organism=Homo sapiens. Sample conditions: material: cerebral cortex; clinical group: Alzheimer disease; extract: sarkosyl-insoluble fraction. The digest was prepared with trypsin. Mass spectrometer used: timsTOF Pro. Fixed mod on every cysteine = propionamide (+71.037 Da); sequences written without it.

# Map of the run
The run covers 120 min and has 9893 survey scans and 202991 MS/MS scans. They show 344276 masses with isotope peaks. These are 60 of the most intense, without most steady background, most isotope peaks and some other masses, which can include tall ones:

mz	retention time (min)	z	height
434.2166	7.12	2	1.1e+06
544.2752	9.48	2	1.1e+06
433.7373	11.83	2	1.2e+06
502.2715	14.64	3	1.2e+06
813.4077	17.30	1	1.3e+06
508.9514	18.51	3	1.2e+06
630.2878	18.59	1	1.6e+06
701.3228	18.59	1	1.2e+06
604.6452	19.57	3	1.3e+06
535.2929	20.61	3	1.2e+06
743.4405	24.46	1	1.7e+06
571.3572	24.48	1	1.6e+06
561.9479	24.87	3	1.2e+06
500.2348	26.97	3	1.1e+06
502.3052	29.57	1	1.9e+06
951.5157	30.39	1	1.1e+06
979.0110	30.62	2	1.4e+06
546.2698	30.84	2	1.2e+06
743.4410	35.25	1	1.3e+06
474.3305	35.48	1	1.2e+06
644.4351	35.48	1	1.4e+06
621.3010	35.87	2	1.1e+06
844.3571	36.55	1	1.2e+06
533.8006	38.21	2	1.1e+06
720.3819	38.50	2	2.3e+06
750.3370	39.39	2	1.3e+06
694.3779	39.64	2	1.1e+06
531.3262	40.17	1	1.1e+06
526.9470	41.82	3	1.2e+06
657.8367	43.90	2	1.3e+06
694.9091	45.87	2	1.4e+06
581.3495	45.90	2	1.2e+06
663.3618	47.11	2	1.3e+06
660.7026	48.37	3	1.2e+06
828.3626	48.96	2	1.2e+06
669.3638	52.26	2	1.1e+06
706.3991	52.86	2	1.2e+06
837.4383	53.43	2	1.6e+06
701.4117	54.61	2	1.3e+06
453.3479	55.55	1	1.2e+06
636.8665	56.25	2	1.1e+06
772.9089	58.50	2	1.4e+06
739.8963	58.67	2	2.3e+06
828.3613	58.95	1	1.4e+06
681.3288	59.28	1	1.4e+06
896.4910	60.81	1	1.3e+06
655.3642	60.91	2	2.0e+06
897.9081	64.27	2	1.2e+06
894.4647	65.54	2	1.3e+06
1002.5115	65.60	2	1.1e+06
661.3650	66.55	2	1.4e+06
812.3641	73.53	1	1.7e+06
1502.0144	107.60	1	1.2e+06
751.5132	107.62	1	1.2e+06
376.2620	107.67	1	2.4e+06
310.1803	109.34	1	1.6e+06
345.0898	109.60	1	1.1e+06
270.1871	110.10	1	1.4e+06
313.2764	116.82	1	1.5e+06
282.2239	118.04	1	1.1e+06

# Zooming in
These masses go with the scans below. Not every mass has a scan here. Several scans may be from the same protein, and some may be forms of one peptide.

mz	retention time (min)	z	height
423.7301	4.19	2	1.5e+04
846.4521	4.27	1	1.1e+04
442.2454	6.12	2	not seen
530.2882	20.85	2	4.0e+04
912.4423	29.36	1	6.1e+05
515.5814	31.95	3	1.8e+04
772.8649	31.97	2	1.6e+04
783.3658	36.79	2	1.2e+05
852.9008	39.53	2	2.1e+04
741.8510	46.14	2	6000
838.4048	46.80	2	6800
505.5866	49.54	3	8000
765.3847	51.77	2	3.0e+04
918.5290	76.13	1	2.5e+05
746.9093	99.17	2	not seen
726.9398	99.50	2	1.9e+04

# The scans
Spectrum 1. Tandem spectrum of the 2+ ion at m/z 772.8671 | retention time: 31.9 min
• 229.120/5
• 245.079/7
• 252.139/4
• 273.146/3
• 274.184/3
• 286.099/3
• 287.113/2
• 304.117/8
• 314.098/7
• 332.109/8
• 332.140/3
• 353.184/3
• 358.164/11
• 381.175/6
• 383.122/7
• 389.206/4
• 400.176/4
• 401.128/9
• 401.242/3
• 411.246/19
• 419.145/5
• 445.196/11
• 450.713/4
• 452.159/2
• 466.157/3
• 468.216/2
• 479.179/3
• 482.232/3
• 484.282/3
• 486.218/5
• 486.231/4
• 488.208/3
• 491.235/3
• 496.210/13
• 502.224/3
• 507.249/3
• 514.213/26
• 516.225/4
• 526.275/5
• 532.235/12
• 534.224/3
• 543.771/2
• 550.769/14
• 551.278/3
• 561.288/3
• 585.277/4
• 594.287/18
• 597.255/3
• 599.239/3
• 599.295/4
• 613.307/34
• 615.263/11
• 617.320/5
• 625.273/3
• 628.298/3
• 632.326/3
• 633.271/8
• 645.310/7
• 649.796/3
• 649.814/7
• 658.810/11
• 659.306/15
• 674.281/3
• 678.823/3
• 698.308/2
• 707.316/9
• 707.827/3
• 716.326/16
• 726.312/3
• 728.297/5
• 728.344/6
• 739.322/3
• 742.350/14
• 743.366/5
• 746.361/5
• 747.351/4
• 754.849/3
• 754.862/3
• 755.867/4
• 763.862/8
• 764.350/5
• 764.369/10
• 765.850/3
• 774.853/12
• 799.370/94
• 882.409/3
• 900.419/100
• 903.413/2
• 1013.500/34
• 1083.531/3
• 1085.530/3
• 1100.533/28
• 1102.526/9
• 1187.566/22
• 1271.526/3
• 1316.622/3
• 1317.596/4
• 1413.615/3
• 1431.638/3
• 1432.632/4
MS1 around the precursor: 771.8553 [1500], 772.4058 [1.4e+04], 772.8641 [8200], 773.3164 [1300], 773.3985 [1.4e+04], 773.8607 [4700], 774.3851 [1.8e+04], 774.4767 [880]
Explained peaks:
mz,ion
229.12,b2
245.08,internal-DE
274.18,y2
304.12,internal-ESS
314.10,internal-DES-H2O
332.11,internal-DES
358.16,b3
389.21,internal-SSLT
411.25,y3
419.15,internal-DESS
445.20,b4
450.71,y8++
507.25,y9++
514.21,b5-H2O
526.28,y4
532.24,b5
550.77,y10++
585.28,y11-H2O++
594.29,y11++
613.31,y5
617.32,a6
645.31,b6
649.80,y12-H2O++
658.81,y12++
659.31,y12++ isotope
707.32,y13-H2O++
716.33,y13++
728.34,b7-H2O
742.35,y6
746.36,b7
763.86,precursor-H2O++
764.35,precursor-NH3++
764.37,precursor-H2O++ isotope
799.37,y7
882.41,y8-H2O
900.42,y8
1013.50,y9
1100.53,y10
1187.57,y11
1271.53,b12
1316.62,y12
1413.62,y13-H2O
1431.64,y13
1432.63,y13 isotope
Best candidate: IDESSLTGESDHVR - 99%
From: Plasma membrane calcium-transporting ATPase 3 (ATP2B3, Q16720)

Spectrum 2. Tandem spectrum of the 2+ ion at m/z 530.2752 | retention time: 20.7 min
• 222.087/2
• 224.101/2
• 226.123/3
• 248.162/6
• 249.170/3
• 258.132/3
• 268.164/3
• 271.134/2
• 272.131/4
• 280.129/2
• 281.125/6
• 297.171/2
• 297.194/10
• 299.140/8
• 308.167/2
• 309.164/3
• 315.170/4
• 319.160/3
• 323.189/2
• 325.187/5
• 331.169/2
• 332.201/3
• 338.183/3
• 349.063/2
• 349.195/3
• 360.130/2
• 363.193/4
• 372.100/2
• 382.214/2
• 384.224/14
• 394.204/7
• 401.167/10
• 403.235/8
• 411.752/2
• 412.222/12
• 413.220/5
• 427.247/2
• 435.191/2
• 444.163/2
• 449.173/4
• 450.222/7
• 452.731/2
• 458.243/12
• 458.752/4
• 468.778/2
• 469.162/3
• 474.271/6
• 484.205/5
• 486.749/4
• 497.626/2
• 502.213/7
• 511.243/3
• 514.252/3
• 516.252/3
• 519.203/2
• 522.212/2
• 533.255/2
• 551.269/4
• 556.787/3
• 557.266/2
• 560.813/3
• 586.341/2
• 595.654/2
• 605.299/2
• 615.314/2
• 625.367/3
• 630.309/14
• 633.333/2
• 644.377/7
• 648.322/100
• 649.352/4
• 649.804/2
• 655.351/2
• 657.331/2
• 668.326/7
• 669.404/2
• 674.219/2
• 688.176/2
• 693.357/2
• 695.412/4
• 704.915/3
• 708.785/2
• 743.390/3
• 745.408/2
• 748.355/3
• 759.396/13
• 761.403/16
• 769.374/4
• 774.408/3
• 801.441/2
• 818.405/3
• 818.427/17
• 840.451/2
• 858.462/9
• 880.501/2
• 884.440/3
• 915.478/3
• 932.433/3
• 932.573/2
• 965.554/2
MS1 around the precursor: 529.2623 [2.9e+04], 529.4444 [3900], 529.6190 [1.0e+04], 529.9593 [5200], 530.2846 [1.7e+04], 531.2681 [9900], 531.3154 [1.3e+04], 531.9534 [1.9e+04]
Explained peaks:
mz,ion
224.10,b3-H2O
248.16,y2
268.16,internal-PGL
281.13,b4-H2O
299.14,b4
325.19,internal-GPGL
363.19,y3
384.22,a5
394.20,b5-H2O
401.17,internal-PTSD
412.22,b5
450.22,y4
458.24,y9++
486.75,y10++
502.21,internal-PTSDT
533.26,y5-H2O
551.27,y5
630.31,y6-H2O
648.32,y6
743.39,y7-H2O
761.40,y7
818.43,y8
915.48,y9
Best candidate: SGPGLPTSDTK - 99%
From: Protein ZNF365 (ZNF365, Q70YC5)

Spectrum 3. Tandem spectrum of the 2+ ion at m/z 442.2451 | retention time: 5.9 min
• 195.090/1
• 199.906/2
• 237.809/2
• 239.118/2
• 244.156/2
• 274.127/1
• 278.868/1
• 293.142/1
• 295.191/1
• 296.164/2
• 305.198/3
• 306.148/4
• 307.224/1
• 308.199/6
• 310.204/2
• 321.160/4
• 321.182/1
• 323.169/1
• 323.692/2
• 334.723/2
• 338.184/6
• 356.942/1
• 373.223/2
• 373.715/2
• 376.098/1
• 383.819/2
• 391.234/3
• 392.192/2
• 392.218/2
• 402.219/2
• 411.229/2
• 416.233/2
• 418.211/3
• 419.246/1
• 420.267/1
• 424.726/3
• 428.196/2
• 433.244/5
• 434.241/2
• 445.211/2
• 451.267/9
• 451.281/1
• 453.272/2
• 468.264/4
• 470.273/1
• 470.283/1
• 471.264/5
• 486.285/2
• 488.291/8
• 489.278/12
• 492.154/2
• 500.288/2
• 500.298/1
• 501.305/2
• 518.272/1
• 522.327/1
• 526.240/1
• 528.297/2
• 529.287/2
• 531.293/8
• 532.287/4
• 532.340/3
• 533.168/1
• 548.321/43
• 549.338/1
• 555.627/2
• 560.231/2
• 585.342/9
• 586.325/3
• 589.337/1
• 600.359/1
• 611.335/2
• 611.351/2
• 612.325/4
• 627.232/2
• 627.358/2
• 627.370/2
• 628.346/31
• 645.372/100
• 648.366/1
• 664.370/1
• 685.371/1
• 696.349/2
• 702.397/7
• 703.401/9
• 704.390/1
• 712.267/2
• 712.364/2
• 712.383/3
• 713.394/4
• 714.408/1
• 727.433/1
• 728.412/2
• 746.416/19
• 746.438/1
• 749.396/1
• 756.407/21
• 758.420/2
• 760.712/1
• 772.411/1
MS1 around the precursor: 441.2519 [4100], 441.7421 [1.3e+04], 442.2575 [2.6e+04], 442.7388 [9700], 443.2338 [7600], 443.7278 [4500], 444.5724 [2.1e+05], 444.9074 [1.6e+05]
Explained peaks:
mz,ion
239.12,b2
296.16,internal-TPP
308.20,internal-PPL
321.16,y2-NH3
338.18,y2
373.72,y6++
433.24,precursor-H2O++
434.24,y3-NH3
451.27,y3
471.26,internal-PPLY
528.30,b5-H2O
531.29,y4-NH3
548.32,y4
628.35,y5-NH3
645.37,y5
728.41,y6-H2O
746.42,y6
Best candidate: HTPPLYR - 98%
From: Large ribosomal subunit protein eL20 (RPL18A, Q02543)

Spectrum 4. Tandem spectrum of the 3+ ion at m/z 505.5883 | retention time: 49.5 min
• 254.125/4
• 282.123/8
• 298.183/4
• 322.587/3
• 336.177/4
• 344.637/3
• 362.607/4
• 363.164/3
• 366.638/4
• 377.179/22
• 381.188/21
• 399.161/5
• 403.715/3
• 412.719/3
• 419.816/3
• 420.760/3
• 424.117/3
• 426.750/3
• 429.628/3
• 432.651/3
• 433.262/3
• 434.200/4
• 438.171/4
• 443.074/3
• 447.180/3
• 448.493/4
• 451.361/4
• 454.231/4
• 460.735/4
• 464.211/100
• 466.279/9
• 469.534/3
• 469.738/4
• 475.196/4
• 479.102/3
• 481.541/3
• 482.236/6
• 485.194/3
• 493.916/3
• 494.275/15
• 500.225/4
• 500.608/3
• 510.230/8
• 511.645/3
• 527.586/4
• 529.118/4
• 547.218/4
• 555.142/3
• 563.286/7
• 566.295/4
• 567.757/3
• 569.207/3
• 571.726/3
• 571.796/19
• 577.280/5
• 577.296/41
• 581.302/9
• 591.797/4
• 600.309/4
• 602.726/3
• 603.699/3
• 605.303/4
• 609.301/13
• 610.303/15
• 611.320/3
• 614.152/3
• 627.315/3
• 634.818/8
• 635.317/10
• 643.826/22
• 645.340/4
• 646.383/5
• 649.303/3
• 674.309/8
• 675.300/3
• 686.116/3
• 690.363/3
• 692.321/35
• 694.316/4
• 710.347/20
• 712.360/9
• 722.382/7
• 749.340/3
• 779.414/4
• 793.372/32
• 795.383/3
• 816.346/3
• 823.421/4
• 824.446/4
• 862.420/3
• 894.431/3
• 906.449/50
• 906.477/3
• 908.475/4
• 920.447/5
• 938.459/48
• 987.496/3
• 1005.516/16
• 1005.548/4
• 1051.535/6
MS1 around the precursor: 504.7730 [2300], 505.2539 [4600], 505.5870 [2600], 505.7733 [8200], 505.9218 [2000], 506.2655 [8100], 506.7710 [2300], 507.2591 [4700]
Explained peaks:
mz,ion
377.18,y3
381.19,internal-SGHV
447.18,y4-NH3
460.74,b9-H2O++
464.21,y4
469.74,b9++
482.24,a5
510.23,b5
563.29,y10-NH3++
571.80,y10++
577.30,y5
581.30,a6
591.80,y11-NH3++
600.31,y11++
609.30,b6
634.82,y12-H2O++
635.32,y12-NH3++
643.83,y12++
674.31,y6-H2O
675.30,y6-NH3
692.32,y6
722.38,b7
793.37,y7
823.42,b8
906.45,y8
920.45,b9-H2O
938.46,b9
1005.52,y9
1051.54,b10
Best candidate: DLSGHVLTDISSN(+0.98)R - 98%
From: Protein ZNF365 (ZNF365, Q70YC5)

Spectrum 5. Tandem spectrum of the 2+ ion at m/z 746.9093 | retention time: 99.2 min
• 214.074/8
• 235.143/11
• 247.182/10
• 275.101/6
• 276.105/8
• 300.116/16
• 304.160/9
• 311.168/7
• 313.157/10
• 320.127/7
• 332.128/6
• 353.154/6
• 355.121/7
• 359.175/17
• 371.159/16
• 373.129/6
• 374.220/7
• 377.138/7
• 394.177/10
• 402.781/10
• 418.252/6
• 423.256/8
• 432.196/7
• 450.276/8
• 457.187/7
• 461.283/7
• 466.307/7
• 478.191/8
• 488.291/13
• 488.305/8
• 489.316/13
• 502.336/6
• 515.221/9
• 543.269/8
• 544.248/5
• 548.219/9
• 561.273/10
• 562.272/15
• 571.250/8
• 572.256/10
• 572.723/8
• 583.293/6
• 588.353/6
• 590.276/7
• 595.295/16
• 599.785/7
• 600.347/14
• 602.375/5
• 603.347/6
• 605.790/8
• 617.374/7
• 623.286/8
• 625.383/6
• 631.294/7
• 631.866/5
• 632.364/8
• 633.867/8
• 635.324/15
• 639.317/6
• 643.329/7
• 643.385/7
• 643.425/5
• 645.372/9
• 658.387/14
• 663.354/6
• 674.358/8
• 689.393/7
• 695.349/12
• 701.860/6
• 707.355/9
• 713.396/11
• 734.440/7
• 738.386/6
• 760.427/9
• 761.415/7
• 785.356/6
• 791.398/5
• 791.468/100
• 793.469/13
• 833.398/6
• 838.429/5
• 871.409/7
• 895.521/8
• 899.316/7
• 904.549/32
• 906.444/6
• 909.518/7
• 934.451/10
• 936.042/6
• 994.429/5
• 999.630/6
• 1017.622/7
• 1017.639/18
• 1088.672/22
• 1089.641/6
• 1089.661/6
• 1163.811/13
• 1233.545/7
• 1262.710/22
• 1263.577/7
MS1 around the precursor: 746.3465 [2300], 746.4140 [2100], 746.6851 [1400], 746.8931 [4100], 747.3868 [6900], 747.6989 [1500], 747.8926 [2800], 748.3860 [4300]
Explained peaks:
mz,ion
359.18,internal-CAL
488.31,y4
571.25,b5-H2O
631.87,y11++
632.36,y11++ isotope
734.44,y6
738.39,precursor-NH3++
791.47,y7
904.55,y8
906.44,b8
999.63,y9-H2O
1017.64,y9
1088.67,y10
1262.71,y11
Best candidate: TECALLGFVLDLK - 99%
From: Plasma membrane calcium-transporting ATPase 3 (ATP2B3, Q16720)

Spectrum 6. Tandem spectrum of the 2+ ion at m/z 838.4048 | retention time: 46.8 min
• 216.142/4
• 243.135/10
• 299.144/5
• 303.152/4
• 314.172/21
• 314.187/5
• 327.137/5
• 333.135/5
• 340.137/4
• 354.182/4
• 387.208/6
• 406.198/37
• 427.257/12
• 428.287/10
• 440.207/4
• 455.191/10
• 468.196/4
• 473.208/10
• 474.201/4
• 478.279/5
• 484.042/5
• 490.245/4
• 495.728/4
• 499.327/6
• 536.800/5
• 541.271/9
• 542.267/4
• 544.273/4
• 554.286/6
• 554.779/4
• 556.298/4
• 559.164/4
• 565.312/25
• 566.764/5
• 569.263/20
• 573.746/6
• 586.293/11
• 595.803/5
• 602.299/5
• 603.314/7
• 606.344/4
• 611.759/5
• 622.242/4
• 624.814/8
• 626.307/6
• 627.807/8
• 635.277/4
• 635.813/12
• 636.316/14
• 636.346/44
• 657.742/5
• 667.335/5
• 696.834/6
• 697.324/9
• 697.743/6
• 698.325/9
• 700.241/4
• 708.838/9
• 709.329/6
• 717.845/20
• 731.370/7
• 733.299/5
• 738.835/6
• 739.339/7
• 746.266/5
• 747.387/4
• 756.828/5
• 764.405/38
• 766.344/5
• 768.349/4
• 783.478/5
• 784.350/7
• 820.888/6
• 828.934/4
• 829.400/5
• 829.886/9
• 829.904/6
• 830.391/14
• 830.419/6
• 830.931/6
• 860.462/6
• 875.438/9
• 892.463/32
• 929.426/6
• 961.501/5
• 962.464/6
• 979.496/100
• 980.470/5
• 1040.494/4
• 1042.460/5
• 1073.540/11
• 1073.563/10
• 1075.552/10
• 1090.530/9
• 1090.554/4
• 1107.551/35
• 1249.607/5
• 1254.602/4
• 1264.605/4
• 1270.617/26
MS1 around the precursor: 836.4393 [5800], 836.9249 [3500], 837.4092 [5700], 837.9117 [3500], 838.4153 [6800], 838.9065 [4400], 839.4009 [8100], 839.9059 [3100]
Explained peaks:
mz,ion
243.14,b2
327.14,internal-YY
406.20,b3
455.19,internal-YYQ
478.28,y4
490.25,y9++
554.29,y10++
565.31,y5
569.26,b4
635.81,y11++
636.32,y11++ isotope
636.35,y6
697.32,b5
708.84,y12-NH3++
747.39,y7-NH3
764.41,y7
766.34,b6-H2O
784.35,b6
829.40,precursor-H2O++
829.89,precursor-NH3++
829.90,precursor-H2O++ isotope
830.39,precursor-NH3++ isotope
875.44,y8-NH3
892.46,y8
962.46,y9-NH3
979.50,y9
1090.53,y10-NH3
1107.55,y10
1270.62,y11
Best candidate: LEYYQSQQASGFVR - 99%
From: Protein ZNF365 (ZNF365, Q70YC5)

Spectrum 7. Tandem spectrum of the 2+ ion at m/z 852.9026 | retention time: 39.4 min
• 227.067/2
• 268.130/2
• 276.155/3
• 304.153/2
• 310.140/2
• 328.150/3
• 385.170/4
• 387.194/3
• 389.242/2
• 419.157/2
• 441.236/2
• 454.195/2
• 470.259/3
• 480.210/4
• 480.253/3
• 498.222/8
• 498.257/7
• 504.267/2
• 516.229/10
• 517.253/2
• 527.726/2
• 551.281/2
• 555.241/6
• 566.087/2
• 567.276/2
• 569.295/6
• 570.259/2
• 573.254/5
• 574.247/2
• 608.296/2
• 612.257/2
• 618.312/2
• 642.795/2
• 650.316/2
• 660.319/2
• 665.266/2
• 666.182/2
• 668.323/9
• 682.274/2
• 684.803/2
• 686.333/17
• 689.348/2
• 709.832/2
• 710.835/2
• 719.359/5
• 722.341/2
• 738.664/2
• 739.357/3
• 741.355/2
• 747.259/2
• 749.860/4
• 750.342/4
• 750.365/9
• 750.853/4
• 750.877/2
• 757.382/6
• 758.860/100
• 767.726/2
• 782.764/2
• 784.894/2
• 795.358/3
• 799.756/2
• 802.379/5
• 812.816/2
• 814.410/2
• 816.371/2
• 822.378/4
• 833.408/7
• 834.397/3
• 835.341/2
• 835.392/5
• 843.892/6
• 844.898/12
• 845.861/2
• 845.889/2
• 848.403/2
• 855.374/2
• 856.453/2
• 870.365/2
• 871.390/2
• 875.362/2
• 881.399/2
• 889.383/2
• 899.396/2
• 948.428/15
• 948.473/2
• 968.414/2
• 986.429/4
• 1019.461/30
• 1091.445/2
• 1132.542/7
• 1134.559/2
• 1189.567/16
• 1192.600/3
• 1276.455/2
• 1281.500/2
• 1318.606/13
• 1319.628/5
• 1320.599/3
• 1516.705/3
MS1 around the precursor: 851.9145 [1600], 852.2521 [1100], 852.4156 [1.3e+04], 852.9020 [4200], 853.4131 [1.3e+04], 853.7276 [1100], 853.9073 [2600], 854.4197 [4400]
Explained peaks:
mz,ion
268.13,b3-H2O
276.16,y2
310.14,internal-PTE-H2O
328.15,internal-PTE
385.17,internal-PTEG
387.19,b4
389.24,y3
498.22,b5-H2O
498.26,internal-PTEGL
504.27,y4
516.23,b5
555.24,b6-H2O
569.30,internal-PTEGLA
573.25,b6
618.31,y5
668.32,b7-H2O
686.33,b7
719.36,y6
739.36,b8-H2O
749.86,y14-H2O++
750.34,y14-NH3++
757.38,b8
758.86,y14++
802.38,y15++
816.37,y7-NH3
833.41,y7
843.89,precursor-H2O++
948.43,y8
968.41,b10-H2O
986.43,b10
1019.46,y9
1132.54,y10
1189.57,y11
1318.61,y12
1516.71,y14
Best candidate: TSPTEGLADNTNDLEK - 99%
From: Plasma membrane calcium-transporting ATPase 3 (ATP2B3, Q16720)

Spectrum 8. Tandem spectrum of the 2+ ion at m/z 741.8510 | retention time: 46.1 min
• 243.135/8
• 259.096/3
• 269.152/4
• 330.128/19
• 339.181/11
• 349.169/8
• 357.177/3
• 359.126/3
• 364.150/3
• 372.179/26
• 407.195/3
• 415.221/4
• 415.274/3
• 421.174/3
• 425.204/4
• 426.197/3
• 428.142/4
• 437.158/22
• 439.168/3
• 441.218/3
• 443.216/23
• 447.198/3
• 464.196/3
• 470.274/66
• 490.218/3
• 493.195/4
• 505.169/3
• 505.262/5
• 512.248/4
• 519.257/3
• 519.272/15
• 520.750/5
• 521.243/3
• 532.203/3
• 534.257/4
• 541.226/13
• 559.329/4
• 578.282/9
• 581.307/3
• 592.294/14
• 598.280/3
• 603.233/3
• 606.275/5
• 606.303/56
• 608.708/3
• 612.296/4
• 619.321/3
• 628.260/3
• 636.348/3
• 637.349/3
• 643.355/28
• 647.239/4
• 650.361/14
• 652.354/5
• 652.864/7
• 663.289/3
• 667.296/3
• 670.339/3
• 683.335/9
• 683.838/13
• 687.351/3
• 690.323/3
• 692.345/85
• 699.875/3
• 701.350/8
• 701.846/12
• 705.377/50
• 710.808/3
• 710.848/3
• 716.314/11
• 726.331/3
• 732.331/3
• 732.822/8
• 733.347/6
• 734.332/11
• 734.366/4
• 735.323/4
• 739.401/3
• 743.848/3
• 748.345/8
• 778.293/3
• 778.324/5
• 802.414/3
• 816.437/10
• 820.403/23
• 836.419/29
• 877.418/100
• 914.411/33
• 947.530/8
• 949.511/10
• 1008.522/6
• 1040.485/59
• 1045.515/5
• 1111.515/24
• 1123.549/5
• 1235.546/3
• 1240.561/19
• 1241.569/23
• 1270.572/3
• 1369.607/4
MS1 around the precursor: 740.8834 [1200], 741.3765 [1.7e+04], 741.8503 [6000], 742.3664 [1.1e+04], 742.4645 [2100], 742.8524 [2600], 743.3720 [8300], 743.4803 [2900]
Explained peaks:
mz,ion
243.14,b2
330.13,internal-EEA
349.17,y2
364.15,internal-EAY
372.18,b3
415.22,a4
421.17,internal-EAYG
425.20,b4-H2O
443.22,b4
493.20,internal-EEAY
519.27,y4
520.75,y9++
578.28,a5
606.28,b5
606.30,y5
663.29,b6
687.35,y6-H2O
705.38,y6
733.35,precursor-NH3++
778.32,b7
820.40,y7
877.42,y8
1040.49,y9
1111.52,y10
1240.56,y11
1241.57,y11 isotope
1369.61,y12
Best candidate: IEEAYGDVSGLCR - 99%
From: Plasma membrane calcium-transporting ATPase 3 (ATP2B3, Q16720)

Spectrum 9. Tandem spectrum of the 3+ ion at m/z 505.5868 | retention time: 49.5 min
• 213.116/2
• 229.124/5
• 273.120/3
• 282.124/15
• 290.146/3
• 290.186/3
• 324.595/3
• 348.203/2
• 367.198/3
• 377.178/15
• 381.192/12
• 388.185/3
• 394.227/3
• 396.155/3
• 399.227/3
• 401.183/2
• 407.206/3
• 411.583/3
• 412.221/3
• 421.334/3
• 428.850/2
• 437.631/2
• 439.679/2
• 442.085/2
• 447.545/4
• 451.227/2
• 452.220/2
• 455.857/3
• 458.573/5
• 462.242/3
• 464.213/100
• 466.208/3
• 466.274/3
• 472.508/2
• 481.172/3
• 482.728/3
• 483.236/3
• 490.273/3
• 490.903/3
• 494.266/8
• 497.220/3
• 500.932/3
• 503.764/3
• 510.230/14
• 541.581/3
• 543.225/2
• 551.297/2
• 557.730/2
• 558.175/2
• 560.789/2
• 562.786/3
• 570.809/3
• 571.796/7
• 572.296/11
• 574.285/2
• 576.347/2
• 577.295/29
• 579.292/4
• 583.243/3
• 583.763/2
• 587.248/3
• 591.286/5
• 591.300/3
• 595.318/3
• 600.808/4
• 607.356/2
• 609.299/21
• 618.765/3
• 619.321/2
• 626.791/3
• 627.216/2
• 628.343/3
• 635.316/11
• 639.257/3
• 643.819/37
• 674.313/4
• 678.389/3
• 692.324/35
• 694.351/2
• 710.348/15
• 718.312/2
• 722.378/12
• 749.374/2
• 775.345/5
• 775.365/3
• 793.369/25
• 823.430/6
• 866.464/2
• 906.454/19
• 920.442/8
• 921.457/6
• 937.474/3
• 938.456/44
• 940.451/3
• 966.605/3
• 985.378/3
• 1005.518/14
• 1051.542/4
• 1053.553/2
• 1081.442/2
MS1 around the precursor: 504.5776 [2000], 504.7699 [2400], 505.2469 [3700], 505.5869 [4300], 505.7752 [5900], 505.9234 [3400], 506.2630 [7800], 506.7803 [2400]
The same precursor as scan 4 and at about the same time. Shared peaks include scan 4's y4, y5, y6, y7, y8, y9, y10++ and y12++.
Explained peaks:
mz,ion
273.12,y2-NH3
290.15,y2
377.18,y3
388.19,y7-H2O++
412.22,b8++
464.21,y4
510.23,b5
560.79,b11-H2O++
562.79,y10-H2O++
571.80,y10++
577.30,y5
591.29,b6-H2O
591.30,y11-H2O++
609.30,b6
643.82,y12++
674.31,y6-H2O
692.32,y6
722.38,b7
775.37,y7-H2O
793.37,y7
823.43,b8
906.45,y8
920.44,b9-H2O
938.46,b9
1005.52,y9
1051.54,b10
Best candidate: DLSGHVLTDISSN(+0.98)R - 99%
From: Protein ZNF365 (ZNF365, Q70YC5)

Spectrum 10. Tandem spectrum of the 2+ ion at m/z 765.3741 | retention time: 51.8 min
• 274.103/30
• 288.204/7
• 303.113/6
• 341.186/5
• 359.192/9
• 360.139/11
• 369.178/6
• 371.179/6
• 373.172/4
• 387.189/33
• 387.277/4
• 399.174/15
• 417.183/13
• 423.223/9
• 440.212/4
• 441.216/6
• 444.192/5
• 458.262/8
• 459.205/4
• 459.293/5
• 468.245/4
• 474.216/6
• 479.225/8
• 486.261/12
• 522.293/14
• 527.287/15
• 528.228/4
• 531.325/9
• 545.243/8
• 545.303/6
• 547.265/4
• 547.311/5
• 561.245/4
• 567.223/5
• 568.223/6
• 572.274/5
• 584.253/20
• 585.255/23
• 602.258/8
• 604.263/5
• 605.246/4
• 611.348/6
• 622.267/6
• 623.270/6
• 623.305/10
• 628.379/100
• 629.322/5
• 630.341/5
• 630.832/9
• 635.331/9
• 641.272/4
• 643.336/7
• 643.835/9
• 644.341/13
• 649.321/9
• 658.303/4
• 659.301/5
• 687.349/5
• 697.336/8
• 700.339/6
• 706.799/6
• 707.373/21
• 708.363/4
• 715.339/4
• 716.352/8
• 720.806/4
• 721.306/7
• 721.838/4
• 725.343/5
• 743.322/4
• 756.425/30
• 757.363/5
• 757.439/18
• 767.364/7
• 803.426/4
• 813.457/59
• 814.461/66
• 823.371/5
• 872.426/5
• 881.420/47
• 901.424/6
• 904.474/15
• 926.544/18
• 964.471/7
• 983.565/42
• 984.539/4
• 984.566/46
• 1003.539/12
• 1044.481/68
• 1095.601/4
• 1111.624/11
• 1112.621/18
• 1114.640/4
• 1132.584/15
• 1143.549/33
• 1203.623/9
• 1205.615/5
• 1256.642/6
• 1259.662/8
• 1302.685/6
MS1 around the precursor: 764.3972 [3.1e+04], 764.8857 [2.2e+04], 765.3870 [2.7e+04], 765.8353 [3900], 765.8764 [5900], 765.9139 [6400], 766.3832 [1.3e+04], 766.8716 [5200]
Explained peaks:
mz,ion
274.10,b3
359.19,a4
369.18,b4-H2O
387.19,b4
423.22,y3
441.22,y7++
458.26,a5
459.21,internal-CGQV
468.25,b5-H2O
486.26,b5
522.29,y4
572.27,y9++
649.32,b6
707.37,y6
823.37,b7
881.42,y7
1044.48,y8
1143.55,y9
1256.64,y10
Best candidate: SGEIVYCGQVFEK - 99%
From: Large ribosomal subunit protein eL20 (RPL18A, Q02543)

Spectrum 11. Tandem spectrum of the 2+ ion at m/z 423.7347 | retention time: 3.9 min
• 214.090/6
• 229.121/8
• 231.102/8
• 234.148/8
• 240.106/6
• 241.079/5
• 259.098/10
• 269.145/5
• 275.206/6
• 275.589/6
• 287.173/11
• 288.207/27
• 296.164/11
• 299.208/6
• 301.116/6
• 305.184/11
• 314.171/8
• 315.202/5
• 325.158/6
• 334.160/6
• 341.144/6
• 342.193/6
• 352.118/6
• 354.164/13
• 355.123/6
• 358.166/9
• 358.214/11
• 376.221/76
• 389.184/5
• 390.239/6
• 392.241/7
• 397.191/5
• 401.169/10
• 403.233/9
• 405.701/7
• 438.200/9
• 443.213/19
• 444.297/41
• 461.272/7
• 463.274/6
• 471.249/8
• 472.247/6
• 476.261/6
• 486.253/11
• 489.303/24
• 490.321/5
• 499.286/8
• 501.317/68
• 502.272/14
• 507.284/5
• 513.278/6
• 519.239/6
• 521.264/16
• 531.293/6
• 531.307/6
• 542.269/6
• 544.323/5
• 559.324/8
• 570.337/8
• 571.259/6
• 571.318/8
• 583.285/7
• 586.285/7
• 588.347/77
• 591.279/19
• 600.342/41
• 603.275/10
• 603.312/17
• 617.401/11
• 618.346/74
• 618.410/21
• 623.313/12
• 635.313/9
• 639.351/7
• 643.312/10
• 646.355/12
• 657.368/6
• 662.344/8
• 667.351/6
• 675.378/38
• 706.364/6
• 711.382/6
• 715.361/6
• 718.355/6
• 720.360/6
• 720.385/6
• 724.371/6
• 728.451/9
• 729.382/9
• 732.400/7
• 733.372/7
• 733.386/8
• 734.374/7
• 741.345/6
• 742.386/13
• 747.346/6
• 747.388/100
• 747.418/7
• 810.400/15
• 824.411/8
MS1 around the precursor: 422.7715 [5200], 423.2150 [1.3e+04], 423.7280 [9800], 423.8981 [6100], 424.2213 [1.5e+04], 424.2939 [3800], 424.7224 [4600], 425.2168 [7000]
Explained peaks:
mz,ion
229.12,b2
234.15,y2
287.17,y3-H2O
296.16,internal-EIA-H2O
305.18,y3
314.17,internal-EIA
358.17,b3
358.21,y4-H2O
376.22,y4
443.21,internal-EEIA
471.25,b4
489.30,y5
600.34,y6-H2O
618.35,y6
729.38,y7-H2O
747.39,y7
Best candidate: VEEIAASK - 99%
From: Large ribosomal subunit protein eL20 (RPL18A, Q02543)
Further peaks fit a co-eluting peptide: DGSSGGVIR (2+), giving y2 288.21, y4 444.30, y5 501.32, y6 588.35, y7 675.38, y8 732.40

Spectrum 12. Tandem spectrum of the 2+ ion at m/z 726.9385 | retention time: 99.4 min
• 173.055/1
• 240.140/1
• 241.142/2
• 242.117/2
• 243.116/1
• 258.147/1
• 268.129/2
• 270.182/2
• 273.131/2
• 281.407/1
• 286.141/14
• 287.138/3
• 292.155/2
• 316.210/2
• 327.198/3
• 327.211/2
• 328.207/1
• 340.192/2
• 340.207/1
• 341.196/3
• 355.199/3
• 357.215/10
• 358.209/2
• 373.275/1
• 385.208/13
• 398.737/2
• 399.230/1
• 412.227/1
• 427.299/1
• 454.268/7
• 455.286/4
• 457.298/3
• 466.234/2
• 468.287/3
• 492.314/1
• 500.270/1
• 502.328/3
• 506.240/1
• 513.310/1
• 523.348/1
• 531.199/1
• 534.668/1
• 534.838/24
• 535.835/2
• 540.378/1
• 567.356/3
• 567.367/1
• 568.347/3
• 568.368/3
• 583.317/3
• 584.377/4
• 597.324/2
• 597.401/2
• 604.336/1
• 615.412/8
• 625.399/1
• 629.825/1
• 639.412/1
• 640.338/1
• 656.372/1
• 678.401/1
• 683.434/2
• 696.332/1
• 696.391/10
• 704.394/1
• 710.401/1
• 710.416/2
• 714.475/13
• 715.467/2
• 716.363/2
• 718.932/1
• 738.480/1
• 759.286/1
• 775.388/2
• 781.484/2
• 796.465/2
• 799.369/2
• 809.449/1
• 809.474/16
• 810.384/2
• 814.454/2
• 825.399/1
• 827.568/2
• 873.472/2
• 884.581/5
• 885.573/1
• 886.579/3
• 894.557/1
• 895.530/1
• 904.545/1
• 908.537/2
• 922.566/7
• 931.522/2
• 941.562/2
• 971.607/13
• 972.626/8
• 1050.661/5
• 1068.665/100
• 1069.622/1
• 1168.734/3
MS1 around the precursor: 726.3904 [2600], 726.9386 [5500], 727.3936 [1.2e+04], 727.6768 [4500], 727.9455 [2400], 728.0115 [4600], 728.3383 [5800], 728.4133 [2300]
Explained peaks:
mz,ion
173.06,b2
258.15,a3
268.13,b3-H2O
270.18,internal-GIV
286.14,b3
355.20,internal-PSGI
357.22,a4
373.28,y3
385.21,b4
454.27,internal-PSGIV
455.29,internal-IVLE
502.33,y4
534.84,y10++
584.38,y11++
597.40,y5-H2O
615.41,y5
714.48,y6
827.57,y7
884.58,y8
971.61,y9
1050.66,y10-H2O
1068.67,y10
Best candidate: GDLVPSGIVLELLK - 99%
From: Adenylate kinase isoenzyme 5 (AK5, Q9Y6K8)

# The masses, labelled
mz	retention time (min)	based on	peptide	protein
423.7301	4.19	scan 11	VEEIAASK	RPL18A
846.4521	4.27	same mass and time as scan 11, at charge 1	VEEIAASK	RPL18A
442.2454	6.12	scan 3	HTPPLYR	RPL18A
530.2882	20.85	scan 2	SGPGLPTSDTK	ZNF365
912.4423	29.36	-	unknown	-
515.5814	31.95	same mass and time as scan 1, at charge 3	IDESSLTGESDHVR	ATP2B3
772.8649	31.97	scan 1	IDESSLTGESDHVR	ATP2B3
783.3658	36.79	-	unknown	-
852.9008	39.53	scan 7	TSPTEGLADNTNDLEK	ATP2B3
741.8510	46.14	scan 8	IEEAYGDVSGLCR	ATP2B3
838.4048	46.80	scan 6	LEYYQSQQASGFVR	ZNF365
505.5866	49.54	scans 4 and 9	DLSGHVLTDISSN(+0.98)R	ZNF365
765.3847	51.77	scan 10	SGEIVYCGQVFEK	RPL18A
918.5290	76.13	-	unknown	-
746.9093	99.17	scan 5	TECALLGFVLDLK	ATP2B3
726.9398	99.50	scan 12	GDLVPSGIVLELLK	AK5

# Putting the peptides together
- Scans 1, 5, 7 and 8: 4 peptides of Plasma membrane calcium-transporting ATPase 3 (ATP2B3, Q16720). These scans cover residues 49-61, 65-80, 239-252 and 543-555 of its 1220 residues.
- Scans 2, 4, 6 and 9: 3 peptides of Protein ZNF365 (ZNF365, Q70YC5). These scans cover residues 144-154 and 289-316 of its 407 residues.
- Scans 3, 10 and 11: 3 peptides of Large ribosomal subunit protein eL20 (RPL18A, Q02543). These scans cover residues 23-29, 58-70 and 129-136 of its 176 residues.